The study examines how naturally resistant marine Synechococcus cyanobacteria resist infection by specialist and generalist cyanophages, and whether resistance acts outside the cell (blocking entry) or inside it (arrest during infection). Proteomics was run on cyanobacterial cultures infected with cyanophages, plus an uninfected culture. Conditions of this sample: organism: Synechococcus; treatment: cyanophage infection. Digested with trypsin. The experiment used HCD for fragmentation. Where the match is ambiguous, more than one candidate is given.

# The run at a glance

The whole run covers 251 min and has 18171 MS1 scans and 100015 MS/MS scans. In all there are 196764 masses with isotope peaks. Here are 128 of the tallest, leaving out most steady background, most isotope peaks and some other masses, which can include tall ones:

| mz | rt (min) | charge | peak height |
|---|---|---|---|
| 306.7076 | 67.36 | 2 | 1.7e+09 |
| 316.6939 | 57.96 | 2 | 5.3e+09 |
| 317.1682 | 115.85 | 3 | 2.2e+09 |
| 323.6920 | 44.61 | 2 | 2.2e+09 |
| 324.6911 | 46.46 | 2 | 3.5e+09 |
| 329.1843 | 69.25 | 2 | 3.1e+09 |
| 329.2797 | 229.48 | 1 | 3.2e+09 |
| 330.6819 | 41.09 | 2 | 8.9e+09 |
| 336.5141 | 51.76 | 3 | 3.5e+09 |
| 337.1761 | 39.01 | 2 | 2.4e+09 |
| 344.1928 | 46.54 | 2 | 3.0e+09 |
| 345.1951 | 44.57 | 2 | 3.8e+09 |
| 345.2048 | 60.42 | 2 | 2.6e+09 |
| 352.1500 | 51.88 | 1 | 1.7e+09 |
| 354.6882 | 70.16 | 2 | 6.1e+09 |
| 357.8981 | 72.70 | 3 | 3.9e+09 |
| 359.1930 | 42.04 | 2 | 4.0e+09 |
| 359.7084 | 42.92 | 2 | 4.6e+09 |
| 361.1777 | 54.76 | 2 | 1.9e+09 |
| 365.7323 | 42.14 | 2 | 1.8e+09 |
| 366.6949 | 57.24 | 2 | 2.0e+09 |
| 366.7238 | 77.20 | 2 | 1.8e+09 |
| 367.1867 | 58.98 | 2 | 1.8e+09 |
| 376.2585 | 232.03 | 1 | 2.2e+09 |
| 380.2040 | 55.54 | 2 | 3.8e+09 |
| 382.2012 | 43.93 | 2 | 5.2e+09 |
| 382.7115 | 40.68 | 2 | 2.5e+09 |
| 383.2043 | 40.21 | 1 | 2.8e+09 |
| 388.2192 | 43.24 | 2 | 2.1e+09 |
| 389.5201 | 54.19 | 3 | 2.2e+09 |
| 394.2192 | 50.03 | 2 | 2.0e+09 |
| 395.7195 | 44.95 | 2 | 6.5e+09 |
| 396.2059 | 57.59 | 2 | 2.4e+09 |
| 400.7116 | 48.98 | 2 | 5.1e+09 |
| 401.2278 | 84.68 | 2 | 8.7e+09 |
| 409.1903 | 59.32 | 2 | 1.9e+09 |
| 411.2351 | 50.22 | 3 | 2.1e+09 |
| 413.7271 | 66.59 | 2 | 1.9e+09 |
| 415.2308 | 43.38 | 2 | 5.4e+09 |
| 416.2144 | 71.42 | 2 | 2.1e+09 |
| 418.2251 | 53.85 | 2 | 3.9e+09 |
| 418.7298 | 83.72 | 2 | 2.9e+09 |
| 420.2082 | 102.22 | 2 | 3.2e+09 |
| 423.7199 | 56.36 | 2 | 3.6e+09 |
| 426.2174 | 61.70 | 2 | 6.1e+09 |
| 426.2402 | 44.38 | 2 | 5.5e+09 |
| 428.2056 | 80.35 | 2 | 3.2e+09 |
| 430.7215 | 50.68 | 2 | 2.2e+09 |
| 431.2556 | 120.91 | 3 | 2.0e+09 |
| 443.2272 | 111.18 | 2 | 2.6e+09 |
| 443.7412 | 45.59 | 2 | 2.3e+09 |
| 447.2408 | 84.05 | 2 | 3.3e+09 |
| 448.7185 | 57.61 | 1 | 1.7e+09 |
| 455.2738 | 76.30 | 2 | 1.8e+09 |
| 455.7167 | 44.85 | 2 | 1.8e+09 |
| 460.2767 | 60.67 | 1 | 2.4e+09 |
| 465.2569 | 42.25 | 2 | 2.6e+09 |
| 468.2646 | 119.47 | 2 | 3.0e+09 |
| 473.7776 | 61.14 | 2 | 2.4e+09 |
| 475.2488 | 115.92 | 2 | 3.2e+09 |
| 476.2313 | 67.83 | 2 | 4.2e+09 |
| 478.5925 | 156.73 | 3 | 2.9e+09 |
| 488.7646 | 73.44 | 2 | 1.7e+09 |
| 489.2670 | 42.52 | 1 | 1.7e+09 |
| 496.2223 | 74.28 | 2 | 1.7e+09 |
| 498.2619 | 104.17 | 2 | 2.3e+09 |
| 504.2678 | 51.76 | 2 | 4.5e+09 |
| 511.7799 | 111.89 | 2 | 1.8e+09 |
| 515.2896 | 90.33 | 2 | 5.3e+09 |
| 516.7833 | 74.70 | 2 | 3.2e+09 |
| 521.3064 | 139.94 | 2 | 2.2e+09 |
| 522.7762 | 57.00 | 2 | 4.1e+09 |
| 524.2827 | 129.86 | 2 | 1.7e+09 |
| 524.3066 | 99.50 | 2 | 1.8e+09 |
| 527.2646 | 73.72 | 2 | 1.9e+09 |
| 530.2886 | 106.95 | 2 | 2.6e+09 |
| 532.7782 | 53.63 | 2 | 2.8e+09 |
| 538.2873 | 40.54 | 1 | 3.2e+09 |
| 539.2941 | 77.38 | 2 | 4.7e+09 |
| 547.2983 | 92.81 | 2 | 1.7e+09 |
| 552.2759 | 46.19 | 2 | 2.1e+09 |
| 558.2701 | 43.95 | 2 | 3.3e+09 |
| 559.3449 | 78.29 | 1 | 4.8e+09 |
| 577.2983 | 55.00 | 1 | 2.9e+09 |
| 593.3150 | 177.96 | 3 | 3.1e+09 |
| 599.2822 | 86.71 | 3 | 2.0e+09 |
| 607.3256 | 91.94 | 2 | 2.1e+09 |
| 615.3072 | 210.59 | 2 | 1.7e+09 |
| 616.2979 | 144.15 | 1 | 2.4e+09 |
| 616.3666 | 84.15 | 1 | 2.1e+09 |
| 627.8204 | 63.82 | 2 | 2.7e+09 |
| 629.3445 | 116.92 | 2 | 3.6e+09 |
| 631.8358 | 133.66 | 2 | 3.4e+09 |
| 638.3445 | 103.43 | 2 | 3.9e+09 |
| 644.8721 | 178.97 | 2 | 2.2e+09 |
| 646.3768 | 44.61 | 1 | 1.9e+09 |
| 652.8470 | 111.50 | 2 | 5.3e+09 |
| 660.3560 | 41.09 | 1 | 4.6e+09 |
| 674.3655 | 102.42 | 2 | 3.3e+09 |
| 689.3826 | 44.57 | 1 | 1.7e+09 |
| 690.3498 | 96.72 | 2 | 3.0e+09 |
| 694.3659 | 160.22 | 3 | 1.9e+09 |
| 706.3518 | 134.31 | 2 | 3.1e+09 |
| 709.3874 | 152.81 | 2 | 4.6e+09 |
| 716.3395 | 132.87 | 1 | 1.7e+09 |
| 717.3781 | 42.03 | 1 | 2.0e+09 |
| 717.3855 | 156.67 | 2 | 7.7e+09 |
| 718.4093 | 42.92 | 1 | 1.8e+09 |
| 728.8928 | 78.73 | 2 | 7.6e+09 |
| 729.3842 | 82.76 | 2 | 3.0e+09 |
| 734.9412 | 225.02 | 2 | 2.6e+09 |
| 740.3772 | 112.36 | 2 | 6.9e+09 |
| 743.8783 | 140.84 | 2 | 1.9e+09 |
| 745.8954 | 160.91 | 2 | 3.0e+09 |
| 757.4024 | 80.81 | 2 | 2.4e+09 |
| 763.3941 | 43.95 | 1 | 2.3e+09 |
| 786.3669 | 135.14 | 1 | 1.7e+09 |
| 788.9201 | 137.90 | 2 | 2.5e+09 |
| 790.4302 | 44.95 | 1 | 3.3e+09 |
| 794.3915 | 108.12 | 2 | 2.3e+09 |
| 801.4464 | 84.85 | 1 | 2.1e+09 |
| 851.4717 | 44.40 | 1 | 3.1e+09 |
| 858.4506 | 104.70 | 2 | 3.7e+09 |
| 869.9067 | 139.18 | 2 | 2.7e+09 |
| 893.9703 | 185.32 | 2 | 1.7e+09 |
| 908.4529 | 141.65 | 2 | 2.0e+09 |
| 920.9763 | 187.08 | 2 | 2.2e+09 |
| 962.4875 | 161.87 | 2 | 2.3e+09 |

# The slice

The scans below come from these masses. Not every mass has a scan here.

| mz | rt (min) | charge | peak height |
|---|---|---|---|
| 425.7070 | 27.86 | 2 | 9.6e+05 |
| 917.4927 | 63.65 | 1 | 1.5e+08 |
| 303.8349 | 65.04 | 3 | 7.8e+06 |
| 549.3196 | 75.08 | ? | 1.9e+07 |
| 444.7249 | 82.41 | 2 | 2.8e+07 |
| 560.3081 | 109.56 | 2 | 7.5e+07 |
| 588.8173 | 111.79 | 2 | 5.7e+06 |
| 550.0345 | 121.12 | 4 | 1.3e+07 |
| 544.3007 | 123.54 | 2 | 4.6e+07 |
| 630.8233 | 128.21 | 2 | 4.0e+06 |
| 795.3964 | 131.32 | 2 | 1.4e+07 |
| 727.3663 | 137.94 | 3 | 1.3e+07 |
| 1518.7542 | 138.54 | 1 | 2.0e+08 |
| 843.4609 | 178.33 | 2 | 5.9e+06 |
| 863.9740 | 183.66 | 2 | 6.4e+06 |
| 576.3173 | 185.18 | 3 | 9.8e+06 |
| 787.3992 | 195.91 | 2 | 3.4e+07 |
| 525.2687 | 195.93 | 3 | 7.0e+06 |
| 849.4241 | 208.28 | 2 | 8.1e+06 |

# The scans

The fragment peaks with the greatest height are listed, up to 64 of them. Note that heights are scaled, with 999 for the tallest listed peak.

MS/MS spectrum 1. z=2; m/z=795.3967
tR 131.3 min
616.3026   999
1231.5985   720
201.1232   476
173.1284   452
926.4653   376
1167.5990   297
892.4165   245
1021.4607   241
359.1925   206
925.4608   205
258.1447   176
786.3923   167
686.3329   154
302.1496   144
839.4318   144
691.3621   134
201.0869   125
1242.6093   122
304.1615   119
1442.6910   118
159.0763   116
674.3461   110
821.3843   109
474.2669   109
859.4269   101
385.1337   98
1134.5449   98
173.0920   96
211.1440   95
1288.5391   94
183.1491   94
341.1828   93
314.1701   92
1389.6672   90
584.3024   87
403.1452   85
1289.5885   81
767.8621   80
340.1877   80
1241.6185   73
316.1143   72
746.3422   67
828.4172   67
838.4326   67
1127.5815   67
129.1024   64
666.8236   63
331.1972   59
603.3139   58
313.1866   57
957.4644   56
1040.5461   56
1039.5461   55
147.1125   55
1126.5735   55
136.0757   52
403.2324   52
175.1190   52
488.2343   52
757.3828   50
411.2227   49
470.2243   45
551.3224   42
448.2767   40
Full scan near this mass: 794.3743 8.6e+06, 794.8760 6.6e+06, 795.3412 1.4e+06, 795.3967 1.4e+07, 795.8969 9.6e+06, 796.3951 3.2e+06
Annotation: y2 (304.1615); y3 (403.2324); y4 (474.2669); y5 (603.3139); y6 (674.3461); y7 (821.3843); y8 (892.4165); y9 (1021.4607); y10 (1134.5449); y11 (1231.5985); y11 2+ (616.3026); y12 2+ (666.8236); y13 (1389.6672); b2 (201.1232); b3 (258.1447); b4 (359.1925); y7-CH4SO (757.3828); y8-CH4SO (828.4172); y9-CH4SO (957.4644); y11-CH4SO (1167.5990); y11-CH4SO 2+ (584.3024); y13-H2O 2+ (686.3329); b4-H2O (341.1828); b6-H2O (551.3224); a2 (173.1284); a4 (331.1972); p-H2O 2+ (786.3923); internal GT (159.0763); internal EA-CO (173.0920); internal PL-CO (183.1491); internal EA (201.0869); internal PL (211.1440); internal LEA (314.1701); internal PLE (340.1877); internal PLEA (411.2227)
Sequence: SLGTPLEAM(+15.99)AEAVRE
P(correct): 99%

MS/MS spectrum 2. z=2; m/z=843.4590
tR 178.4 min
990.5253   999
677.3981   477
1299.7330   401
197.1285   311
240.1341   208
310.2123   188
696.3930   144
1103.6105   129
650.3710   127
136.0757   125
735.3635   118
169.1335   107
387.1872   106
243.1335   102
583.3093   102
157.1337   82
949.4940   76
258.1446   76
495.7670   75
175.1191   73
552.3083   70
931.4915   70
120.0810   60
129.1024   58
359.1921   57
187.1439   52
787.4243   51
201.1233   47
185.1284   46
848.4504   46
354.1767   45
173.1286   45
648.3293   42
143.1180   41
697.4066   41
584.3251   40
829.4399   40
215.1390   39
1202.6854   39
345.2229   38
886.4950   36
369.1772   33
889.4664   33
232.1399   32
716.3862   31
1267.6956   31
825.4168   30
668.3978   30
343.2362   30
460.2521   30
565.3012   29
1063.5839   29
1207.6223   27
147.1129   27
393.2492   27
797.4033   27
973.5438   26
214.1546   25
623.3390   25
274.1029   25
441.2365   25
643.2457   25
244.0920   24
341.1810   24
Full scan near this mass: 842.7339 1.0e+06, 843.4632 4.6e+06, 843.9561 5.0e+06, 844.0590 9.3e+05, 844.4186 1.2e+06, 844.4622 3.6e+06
Annotation: y1 (175.1191); y5 (677.3981); y8 (990.5253); y8 2+ (495.7670); y9 (1103.6105); y9 2+ (552.3083); y10 (1202.6854); y11 (1299.7330); y11 2+ (650.3710); b3 (258.1446); b4 (387.1872); b6 (583.3093); b7 (696.3930); b3-H2O (240.1341); b4-H2O (369.1772); b6-H2O (565.3012); a4 (359.1921); a7 (668.3978); internal PV-CO (169.1335); internal SL-CO (173.1286); internal PV (197.1285); internal SL (201.1233); internal LE-CO (215.1390); internal LE (243.1335); internal PVI (310.2123); internal PVIPTD (623.3390); imm(Y) (136.0757)
Sequence: GSLEPVIPTDP(+15.99)LIYR
P(correct): 40%

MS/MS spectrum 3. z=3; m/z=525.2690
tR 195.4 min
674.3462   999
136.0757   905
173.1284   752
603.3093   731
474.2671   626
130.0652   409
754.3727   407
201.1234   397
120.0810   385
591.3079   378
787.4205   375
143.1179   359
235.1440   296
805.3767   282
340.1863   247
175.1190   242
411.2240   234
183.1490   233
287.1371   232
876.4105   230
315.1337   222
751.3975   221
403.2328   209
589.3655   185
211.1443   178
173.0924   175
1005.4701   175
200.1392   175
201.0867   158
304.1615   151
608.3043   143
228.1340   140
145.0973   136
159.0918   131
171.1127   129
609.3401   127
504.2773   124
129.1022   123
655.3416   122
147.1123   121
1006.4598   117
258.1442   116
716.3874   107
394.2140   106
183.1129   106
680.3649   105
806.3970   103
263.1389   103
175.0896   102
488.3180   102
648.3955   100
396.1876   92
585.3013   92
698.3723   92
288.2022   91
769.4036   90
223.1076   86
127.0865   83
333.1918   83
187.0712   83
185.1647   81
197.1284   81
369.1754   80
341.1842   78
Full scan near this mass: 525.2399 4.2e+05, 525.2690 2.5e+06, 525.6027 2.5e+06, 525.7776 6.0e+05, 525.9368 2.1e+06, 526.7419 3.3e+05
Relative to scan 1, this peptide measures about 15.99 Da lighter. The peaks in common include that scan's b2, b3, y2, y3, y4, y5 and y6. Shifted by that mass, divided by the ion's charge: that scan's y9 to 1005.4701, y11 2+ to 608.3043.
Annotation: y2 (304.1615); y3 (403.2328); y4 (474.2671); y5 (603.3093); y6 (674.3462); y9 (1005.4701); y11 2+ (608.3043); b2 (201.1234); b3 (258.1442); b7 (698.3723); b8 (769.4036); y2-NH3 (287.1371); y5-H2O (585.3013); b2-H2O (183.1129); b4-H2O (341.1842); b7-H2O (680.3649); b8-H2O (751.3975); a2 (173.1284); internal LG-CO (143.1179); internal LG (171.1127); internal EA-CO (173.0924); internal PL-CO (183.1490); internal EA (201.0867); internal PL (211.1443); internal PLE (340.1863); internal PLEA (411.2240)
Sequence: SLGTPLEAMAEAVRE
P(correct): 99%

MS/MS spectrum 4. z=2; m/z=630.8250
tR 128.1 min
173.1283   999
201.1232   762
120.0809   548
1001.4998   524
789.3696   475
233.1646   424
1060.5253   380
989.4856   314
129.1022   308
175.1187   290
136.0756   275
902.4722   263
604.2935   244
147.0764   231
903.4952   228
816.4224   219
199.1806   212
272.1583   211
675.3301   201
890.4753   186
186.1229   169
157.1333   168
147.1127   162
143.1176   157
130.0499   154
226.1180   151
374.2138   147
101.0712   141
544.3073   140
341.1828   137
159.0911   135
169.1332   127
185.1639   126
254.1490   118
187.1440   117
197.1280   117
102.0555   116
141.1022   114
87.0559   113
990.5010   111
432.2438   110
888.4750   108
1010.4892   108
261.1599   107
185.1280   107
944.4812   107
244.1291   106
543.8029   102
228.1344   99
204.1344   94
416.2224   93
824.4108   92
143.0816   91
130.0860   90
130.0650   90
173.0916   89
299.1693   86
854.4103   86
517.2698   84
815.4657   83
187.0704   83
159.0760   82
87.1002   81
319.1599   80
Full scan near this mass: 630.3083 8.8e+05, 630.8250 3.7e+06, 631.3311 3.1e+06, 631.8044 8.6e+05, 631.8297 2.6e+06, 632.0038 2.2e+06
Annotation: y1 (147.1127); y2 (204.1344); y3 (319.1599); y4 (432.2438); y6 (604.2935); y7 (675.3301); y8 (789.3696); y10 (989.4856); y11 (1060.5253); b2 (201.1232); b3 (272.1583); y1-H2O (129.1022); y1-NH3 (130.0860); y2-H2O (186.1229); b3-H2O (254.1490); b4-H2O (341.1828); a2 (173.1283); internal LNA (299.1693); imm(N) (87.0559)
Sequence: SLASLNAGDLS(+27.99)GK
P(correct): 90%

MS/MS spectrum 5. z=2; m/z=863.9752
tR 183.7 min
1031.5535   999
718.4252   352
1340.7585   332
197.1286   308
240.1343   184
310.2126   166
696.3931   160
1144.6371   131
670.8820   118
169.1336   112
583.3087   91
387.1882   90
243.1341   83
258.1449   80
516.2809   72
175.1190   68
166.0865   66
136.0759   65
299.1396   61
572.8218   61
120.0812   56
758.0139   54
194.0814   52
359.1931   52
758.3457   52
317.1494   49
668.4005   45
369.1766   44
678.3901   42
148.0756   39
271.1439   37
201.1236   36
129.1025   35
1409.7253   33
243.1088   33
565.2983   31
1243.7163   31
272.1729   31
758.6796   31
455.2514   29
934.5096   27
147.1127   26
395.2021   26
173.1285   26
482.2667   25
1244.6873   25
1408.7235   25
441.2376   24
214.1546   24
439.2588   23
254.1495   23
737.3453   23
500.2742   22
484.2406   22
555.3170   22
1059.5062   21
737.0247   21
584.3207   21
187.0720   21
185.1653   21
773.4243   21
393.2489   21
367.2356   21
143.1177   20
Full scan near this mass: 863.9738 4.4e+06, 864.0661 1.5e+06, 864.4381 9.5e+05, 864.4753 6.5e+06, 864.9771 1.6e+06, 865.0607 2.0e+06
Annotation: no assignments
Sequence: unidentified

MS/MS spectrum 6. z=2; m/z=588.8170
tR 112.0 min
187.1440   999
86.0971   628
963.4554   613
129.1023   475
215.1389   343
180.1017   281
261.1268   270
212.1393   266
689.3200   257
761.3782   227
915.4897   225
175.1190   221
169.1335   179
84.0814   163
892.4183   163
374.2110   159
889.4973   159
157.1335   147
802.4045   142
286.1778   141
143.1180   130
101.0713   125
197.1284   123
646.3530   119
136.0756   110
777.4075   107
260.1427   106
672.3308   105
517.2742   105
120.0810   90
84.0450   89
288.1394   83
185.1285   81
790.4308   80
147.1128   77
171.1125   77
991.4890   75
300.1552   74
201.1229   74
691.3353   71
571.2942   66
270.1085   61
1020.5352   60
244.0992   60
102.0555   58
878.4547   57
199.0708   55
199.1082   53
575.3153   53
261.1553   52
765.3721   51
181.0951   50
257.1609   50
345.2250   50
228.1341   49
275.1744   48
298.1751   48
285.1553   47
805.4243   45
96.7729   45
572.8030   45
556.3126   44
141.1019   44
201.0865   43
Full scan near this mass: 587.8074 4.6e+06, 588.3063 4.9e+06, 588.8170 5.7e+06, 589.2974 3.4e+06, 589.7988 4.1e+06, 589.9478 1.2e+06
Annotation: y1 (147.1128); y3 (261.1553); y8 (790.4308); y9 (889.4973); y10 (1020.5352); b2 (288.1394); a1 (129.1023); a2 (260.1427); imm(E-H2O) (84.0450); imm(K-NH3) (84.0814); imm(L/I) (86.0971); imm(E) (102.0555)
Sequence: (+57.02)-VMVESITVGGK
P(correct): 70%

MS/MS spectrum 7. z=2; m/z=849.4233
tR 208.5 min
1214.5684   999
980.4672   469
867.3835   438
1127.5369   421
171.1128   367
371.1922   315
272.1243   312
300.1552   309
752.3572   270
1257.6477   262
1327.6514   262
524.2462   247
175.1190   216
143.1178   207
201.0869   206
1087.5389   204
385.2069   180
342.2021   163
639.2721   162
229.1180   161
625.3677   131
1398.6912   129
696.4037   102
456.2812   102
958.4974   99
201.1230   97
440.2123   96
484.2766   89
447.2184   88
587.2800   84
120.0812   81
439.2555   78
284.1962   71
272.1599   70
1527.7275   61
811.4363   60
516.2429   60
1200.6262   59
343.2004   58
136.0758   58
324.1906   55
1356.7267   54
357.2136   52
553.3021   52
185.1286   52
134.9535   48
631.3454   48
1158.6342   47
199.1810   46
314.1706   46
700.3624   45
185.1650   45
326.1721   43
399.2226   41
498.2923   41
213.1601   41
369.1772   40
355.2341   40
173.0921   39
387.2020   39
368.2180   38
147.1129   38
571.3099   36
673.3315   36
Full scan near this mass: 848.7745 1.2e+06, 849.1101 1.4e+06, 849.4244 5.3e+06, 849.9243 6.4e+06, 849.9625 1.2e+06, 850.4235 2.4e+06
Annotation: y1 (175.1190); y4 (524.2462); y5 (639.2721); y6 (752.3572); y7 (867.3835); y8 (980.4672); y9 (1127.5369); y10 (1214.5684); y11 (1327.6514); y12 (1398.6912); y13 (1527.7275); b2 (171.1128); b3 (300.1552); b4 (371.1922); b5 (484.2766); b6 (571.3099); b6-H2O (553.3021); b7-H2O (700.3624); a2 (143.1178); a3 (272.1599); a4 (343.2004); a5 (456.2812); internal AE-CO (173.0921); internal AL (185.1286); internal AE (201.0869); internal LS (201.1230); internal ID (229.1180); internal AEA (272.1243); internal EAL (314.1706); internal IDI (342.2021); internal AEAL (385.2069); imm(F) (120.0812)
Sequence: VAEALSFIDIDSFDR
P(correct): 99%

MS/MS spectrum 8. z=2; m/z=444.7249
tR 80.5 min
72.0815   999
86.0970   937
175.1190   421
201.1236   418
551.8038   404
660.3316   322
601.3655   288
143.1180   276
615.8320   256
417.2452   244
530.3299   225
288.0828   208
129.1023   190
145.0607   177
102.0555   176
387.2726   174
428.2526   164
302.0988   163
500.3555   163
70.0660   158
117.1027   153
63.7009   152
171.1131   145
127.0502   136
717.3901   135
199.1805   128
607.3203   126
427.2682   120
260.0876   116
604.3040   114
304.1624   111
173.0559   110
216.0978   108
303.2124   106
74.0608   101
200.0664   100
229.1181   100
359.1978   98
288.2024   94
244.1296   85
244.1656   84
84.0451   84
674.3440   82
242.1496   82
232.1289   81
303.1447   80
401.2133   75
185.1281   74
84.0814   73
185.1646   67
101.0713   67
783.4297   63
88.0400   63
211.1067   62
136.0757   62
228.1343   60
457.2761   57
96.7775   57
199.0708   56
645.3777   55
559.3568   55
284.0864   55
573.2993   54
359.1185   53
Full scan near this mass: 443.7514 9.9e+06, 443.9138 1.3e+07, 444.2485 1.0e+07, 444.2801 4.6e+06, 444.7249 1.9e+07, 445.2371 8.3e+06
Annotation: y1 (175.1190); y2 (304.1624); y3 (417.2452); y4 (530.3299); y5 (601.3655); b1 (173.0559); b2 (288.0828); b3 (359.1185); a1 (145.0607); a2 (260.0876); imm(E-H2O) (84.0451); imm(L/I) (86.0970); imm(D) (88.0400); imm(E) (102.0555)
Sequence: (+57.02)-DDALIER
P(correct): 70%
Other candidates: D(+57.02)DALIER, probability 10%; DD(+57.02)ALIER, probability 10%

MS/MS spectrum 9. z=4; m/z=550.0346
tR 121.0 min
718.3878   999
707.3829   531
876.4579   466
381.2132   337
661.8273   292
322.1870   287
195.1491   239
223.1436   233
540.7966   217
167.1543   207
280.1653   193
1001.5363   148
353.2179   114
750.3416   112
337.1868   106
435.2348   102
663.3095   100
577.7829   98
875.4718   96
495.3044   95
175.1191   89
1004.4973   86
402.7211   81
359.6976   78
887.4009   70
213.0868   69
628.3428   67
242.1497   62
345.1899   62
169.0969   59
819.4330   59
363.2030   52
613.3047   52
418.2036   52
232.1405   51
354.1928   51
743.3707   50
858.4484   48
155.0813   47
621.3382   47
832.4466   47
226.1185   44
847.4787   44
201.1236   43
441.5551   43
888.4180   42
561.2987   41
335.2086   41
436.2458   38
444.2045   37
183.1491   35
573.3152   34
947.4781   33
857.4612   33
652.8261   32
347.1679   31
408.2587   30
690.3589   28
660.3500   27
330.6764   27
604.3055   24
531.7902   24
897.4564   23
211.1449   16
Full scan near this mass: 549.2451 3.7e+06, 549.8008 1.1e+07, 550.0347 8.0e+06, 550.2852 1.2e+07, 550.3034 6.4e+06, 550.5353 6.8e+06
Annotation: y1 (175.1191); y2 (322.1870); y5 (663.3095); y6 (750.3416); y7 (887.4009); y7 2+ (444.2045); y10 2+ (577.7829); y11 2+ (613.3047); y12 2+ (661.8273); y12 3+ (441.5551); y19 3+ (690.3589); b4 (495.3044); b6 (707.3829); b6 2+ (354.1928); b7 2+ (402.7211); b8 (875.4718); y12-H2O 2+ (652.8261); b6-H2O 2+ (345.1899); b8-H2O (857.4612); b8-NH3 (858.4484); a8 (847.4787); internal PAG (226.1185); internal PAPA (337.1868); internal PIHS (435.2348); internal PAGPIH (573.3152)
Sequence: QRPLPDPAPAGPIHSPEDFR
P(correct): 99%

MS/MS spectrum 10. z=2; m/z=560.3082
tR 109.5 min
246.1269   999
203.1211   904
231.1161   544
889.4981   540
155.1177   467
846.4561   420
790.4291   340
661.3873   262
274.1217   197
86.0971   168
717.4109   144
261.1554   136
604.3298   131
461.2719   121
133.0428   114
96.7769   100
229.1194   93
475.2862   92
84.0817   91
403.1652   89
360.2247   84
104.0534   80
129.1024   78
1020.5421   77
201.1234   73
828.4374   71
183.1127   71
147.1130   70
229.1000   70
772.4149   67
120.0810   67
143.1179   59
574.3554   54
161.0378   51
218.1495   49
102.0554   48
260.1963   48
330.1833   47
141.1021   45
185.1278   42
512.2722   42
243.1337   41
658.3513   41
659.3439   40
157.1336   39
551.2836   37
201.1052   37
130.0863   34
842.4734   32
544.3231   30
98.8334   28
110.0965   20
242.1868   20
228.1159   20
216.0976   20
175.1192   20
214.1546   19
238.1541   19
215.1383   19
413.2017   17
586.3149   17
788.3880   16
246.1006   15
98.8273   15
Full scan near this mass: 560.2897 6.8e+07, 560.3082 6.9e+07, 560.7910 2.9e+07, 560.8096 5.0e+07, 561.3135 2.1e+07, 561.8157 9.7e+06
Annotation: y1 (147.1130); y3 (261.1554); y4 (360.2247); y5 (461.2719); y6 (574.3554); y7 (661.3873); y8 (790.4291); y9 (889.4981); y10 (1020.5421); b2 (231.1161); b3 (330.1833); b6 (659.3439); y1-H2O (129.1024); y1-NH3 (130.0863); y8-H2O (772.4149); a2 (203.1211); internal SI-H2O (183.1127); internal SI (201.1234); internal IT (215.1383); internal VE (229.1194); imm(K-NH3) (84.0817); imm(L/I) (86.0971); imm(E) (102.0554); imm(M) (104.0534)
Sequence: VMVESITVGGK
P(correct): 99%
Likely co-fragmented peptide: C(+57.02)IELESQLK [z=2] - y2 (260.1963); b2 (274.1217); b3 (403.1652); y4 (475.2862); y5 (604.3298); y6 (717.4109); y7 (846.4561)

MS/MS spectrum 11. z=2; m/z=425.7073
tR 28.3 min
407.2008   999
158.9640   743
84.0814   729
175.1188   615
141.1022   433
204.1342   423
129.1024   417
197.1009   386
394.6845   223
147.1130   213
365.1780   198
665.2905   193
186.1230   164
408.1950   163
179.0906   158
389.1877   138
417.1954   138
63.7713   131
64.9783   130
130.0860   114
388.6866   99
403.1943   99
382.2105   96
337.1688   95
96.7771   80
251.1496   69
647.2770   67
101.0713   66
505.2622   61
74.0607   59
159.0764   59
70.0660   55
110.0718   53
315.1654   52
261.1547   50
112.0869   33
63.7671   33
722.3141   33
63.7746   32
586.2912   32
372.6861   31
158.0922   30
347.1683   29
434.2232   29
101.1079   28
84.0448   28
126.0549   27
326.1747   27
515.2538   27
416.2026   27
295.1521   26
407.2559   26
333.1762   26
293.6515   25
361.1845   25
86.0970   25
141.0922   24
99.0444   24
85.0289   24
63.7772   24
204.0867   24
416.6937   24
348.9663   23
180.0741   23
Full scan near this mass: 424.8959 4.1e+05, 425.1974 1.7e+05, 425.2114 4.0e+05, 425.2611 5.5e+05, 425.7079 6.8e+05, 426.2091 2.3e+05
Annotation: y1 (147.1130); y2 (204.1342); y3 (261.1547); y7 (722.3141); b3 (347.1683); b6 (647.2770); y1-H2O (129.1024); y1-NH3 (130.0860); y2-H2O (186.1230); a1 (101.1079); p-NH3 2+ (417.1954); imm(E-H2O) (84.0448); imm(K-NH3) (84.0814)
Sequence: KM(+15.99)AENGGK
P(correct): 65%

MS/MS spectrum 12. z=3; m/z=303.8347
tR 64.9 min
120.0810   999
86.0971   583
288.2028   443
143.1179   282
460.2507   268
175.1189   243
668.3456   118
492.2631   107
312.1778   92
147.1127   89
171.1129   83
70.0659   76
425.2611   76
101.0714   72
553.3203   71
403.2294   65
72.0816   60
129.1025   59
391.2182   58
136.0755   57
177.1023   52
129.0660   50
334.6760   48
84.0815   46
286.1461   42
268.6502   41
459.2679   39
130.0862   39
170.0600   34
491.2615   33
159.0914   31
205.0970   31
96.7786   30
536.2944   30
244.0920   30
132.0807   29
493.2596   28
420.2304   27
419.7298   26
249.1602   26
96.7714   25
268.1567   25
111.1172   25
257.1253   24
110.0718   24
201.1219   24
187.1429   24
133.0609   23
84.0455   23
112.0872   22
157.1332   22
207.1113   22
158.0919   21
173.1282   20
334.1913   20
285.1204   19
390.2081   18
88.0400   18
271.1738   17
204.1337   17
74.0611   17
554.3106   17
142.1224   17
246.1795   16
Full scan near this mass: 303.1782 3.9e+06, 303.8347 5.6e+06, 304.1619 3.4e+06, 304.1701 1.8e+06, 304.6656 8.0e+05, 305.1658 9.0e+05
Annotation: y1 (175.1189); y2 (312.1778); y3 (425.2611); y4 (553.3203); y5 (668.3456); y5 2+ (334.6760); y6 2+ (391.2182); y7 2+ (419.7298); b2 (129.0660); y1-NH3 (158.0919); y4-NH3 (536.2944); y4-NH3 2+ (268.6502); a2 (101.0714); imm(Q-NH3) (84.0455); imm(L/I) (86.0971); imm(D) (88.0400); imm(H) (110.0718); imm(R-NH3) (112.0872); y7 2+ isotope (420.2304)
Sequence: AGLDQLHR
P(correct): 99%

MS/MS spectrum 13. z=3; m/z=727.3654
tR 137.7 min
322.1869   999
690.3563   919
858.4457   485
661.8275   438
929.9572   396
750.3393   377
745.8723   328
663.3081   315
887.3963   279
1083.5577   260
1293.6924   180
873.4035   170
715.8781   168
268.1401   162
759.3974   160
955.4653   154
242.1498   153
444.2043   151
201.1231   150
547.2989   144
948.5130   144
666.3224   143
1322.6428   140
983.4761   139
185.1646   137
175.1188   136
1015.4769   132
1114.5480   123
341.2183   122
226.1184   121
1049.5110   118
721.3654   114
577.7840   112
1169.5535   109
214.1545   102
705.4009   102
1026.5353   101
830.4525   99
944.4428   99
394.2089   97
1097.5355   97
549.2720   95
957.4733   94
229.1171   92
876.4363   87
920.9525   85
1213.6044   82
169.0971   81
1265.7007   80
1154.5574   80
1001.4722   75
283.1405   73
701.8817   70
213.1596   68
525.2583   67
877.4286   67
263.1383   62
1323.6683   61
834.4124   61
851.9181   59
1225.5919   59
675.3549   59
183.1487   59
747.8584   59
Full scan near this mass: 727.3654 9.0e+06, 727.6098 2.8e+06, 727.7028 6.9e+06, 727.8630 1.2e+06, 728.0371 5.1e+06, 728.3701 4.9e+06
Compared with scan 9, this peptide measures about 17.03 Da lighter. Shared peaks include that scan's y1, y2, y5, y6, y7, y7 2+, y10 2+ and y12 2+. Shifted by that mass, divided by the ion's charge: scan 9's b6 to 690.3563, b7 2+ to 394.2089, b8 to 858.4457.
Annotation: y1 (175.1188); y2 (322.1869); y5 (663.3081); y6 (750.3393); y7 (887.3963); y7 2+ (444.2043); y9 (1097.5355); y9 2+ (549.2720); y10 (1154.5574); y10 2+ (577.7840); y11 (1225.5919); y12 (1322.6428); y12 2+ (661.8275); y14 2+ (745.8723); y16 2+ (851.9181); b2 (268.1401); b6 (690.3563); b7 2+ (394.2089); b8 (858.4457); b10 (1026.5353); b11 (1083.5577); b13 (1293.6924); b14 2+ (715.8781); b15 2+ (759.3974); b18 2+ (929.9572); b18-H2O 2+ (920.9525); a8 (830.4525); a13 (1265.7007); p-H2O 3+ (721.3654); internal PA (169.0971); internal PAG (226.1184)
Sequence: (-17.03)-QRPLPDPAPAGPIHSPEDFR
P(correct): 99%

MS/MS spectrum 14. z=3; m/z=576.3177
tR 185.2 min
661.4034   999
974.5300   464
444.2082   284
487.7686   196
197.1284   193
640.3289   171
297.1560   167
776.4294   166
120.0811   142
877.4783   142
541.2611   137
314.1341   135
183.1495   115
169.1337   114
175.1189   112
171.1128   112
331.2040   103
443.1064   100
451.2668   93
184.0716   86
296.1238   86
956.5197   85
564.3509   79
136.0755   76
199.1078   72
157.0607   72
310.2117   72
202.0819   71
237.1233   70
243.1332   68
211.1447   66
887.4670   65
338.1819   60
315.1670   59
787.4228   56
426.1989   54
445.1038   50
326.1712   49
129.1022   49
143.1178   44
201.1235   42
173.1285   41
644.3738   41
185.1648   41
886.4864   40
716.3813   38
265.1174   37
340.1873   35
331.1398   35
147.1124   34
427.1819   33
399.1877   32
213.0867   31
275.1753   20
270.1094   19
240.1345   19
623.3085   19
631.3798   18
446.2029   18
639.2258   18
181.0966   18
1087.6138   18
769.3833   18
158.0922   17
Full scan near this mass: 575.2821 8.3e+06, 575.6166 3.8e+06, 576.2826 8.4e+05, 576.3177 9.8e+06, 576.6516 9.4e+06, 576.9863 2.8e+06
Annotation: y1 (175.1189); y2 (338.1819); y3 (451.2668); y4 (564.3509); y5 (661.4034); y5 2+ (331.2040); y6 (776.4294); y7 (877.4783); y8 (974.5300); y8 2+ (487.7686); y9 (1087.6138); b2 (202.0819); b3 (315.1670); b4 (444.2082); b5 (541.2611); b6 (640.3289); y1-NH3 (158.0922); y5-NH3 (644.3738); y8-H2O (956.5197); b2-H2O (184.0716); b3-H2O (297.1560); b4-H2O (426.1989); internal PV-CO (169.1337); internal PT-CO (171.1128); internal SL-CO (173.1285); internal PT-H2O (181.0966); internal IP-CO (183.1495); internal PV (197.1284); internal PT (199.1078); internal SL (201.1235); internal IP (211.1447); internal DP (213.0867); internal LE (243.1332); internal PTD-H2O (296.1238); internal PVI (310.2117); internal PTD (314.1341); internal EPV (326.1712); internal LEP (340.1873); imm(Y) (136.0755)
Sequence: (+57.02)-GSLEPVIPTDPLIYR
P(correct): 70%

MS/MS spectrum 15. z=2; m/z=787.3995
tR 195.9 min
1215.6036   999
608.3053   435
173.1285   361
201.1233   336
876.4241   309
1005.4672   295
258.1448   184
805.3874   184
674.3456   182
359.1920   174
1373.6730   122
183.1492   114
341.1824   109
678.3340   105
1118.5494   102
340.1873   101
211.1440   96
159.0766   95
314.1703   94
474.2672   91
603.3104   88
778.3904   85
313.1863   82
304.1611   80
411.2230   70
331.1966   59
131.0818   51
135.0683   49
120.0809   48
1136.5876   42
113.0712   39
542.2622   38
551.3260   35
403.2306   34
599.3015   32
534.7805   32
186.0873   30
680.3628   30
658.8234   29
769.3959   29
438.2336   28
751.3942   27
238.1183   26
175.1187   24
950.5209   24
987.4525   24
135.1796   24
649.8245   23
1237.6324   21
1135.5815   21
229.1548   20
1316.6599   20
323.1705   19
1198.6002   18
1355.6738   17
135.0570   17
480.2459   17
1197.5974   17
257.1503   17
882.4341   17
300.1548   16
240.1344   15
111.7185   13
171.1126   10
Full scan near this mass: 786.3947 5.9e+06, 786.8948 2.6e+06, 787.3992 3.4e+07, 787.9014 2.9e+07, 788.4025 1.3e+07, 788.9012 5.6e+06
Same neutral mass as scan 3, at another charge. Shared peaks include scan 3's b3, y2, y3, y4, y5, y6, y9 and y11 2+.
Annotation: y2 (304.1611); y3 (403.2306); y4 (474.2672); y5 (603.3104); y6 (674.3456); y7 (805.3874); y8 (876.4241); y9 (1005.4672); y10 (1118.5494); y11 (1215.6036); y11 2+ (608.3053); y12 (1316.6599); y12 2+ (658.8234); y13 (1373.6730); b2 (201.1233); b3 (258.1448); b4 (359.1920); y9-H2O (987.4525); y11-H2O (1197.5974); y11-H2O 2+ (599.3015); y12-H2O 2+ (649.8245); y13-H2O (1355.6738); y13-H2O 2+ (678.3340); b3-H2O (240.1344); b4-H2O (341.1824); b5-H2O (438.2336); b7-H2O (680.3628); b8-H2O (751.3942); b9-H2O (882.4341); a2 (173.1285); a4 (331.1966); p-H2O 2+ (778.3904); internal GT-CO (131.0818); internal GT (159.0766); internal LG (171.1126); internal PL-CO (183.1492); internal PL (211.1440); internal EAV (300.1548); internal LEA (314.1703); internal PLE (340.1873); internal PLEA (411.2230); internal PLEAM (542.2622); y11-H2O isotope (1198.6002)
Sequence: SLGTPLEAMAEAVRE
P(correct): 99%

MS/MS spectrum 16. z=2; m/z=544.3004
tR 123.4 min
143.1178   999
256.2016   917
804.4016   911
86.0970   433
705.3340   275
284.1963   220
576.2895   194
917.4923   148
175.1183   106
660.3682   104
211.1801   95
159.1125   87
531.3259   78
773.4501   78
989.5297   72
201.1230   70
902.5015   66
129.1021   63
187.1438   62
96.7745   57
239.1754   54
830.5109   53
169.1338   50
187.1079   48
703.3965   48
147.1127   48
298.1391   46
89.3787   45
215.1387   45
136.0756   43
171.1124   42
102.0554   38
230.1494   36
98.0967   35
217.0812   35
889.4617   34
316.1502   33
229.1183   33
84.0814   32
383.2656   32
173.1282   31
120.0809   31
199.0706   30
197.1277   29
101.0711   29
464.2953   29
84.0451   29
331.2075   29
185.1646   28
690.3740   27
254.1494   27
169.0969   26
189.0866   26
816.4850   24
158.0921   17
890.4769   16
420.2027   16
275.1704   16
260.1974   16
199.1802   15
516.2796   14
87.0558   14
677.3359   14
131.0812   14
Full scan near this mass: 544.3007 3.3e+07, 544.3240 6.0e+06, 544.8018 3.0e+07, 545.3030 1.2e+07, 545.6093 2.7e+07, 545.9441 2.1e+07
Annotation: y1 (175.1183); y3 (420.2027); y5 (576.2895); y6 (705.3340); y7 (804.4016); y8 (917.4923); b1 (171.1124); b2 (284.1963); b3 (383.2656); y1-NH3 (158.0921); a1 (143.1178); a2 (256.2016); internal VE-CO (201.1230); internal VE (229.1183); imm(E-H2O) (84.0451); imm(L/I) (86.0970); imm(N) (87.0558); imm(E) (102.0554)
Sequence: (+57.02)-LIVEGVNMR
P(correct): 85%

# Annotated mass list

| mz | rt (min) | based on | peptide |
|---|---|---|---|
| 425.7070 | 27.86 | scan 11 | KM(+15.99)AENGGK (uncertain) |
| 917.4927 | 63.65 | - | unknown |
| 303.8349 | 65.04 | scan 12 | AGLDQLHR |
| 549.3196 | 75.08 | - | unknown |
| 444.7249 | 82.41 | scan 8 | (+57.02)-DDALIER (site uncertain) |
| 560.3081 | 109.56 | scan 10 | VMVESITVGGK |
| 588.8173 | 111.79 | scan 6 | (+57.02)-VMVESITVGGK (uncertain) |
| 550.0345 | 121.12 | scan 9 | QRPLPDPAPAGPIHSPEDFR |
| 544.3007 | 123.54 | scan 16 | (+57.02)-LIVEGVNMR |
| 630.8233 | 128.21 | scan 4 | SLASLNAGDLS(+27.99)GK |
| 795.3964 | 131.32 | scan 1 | SLGTPLEAM(+15.99)AEAVRE |
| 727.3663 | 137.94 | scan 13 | (-17.03)-QRPLPDPAPAGPIHSPEDFR |
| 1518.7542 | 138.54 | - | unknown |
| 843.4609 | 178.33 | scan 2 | GSLEPVIPTDP(+15.99)LIYR (only a guess) |
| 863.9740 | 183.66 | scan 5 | unknown |
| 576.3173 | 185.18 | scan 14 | (+57.02)-GSLEPVIPTDPLIYR (uncertain) |
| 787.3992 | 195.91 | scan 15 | SLGTPLEAMAEAVRE |
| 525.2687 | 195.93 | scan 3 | SLGTPLEAMAEAVRE |
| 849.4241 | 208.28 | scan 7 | VAEALSFIDIDSFDR |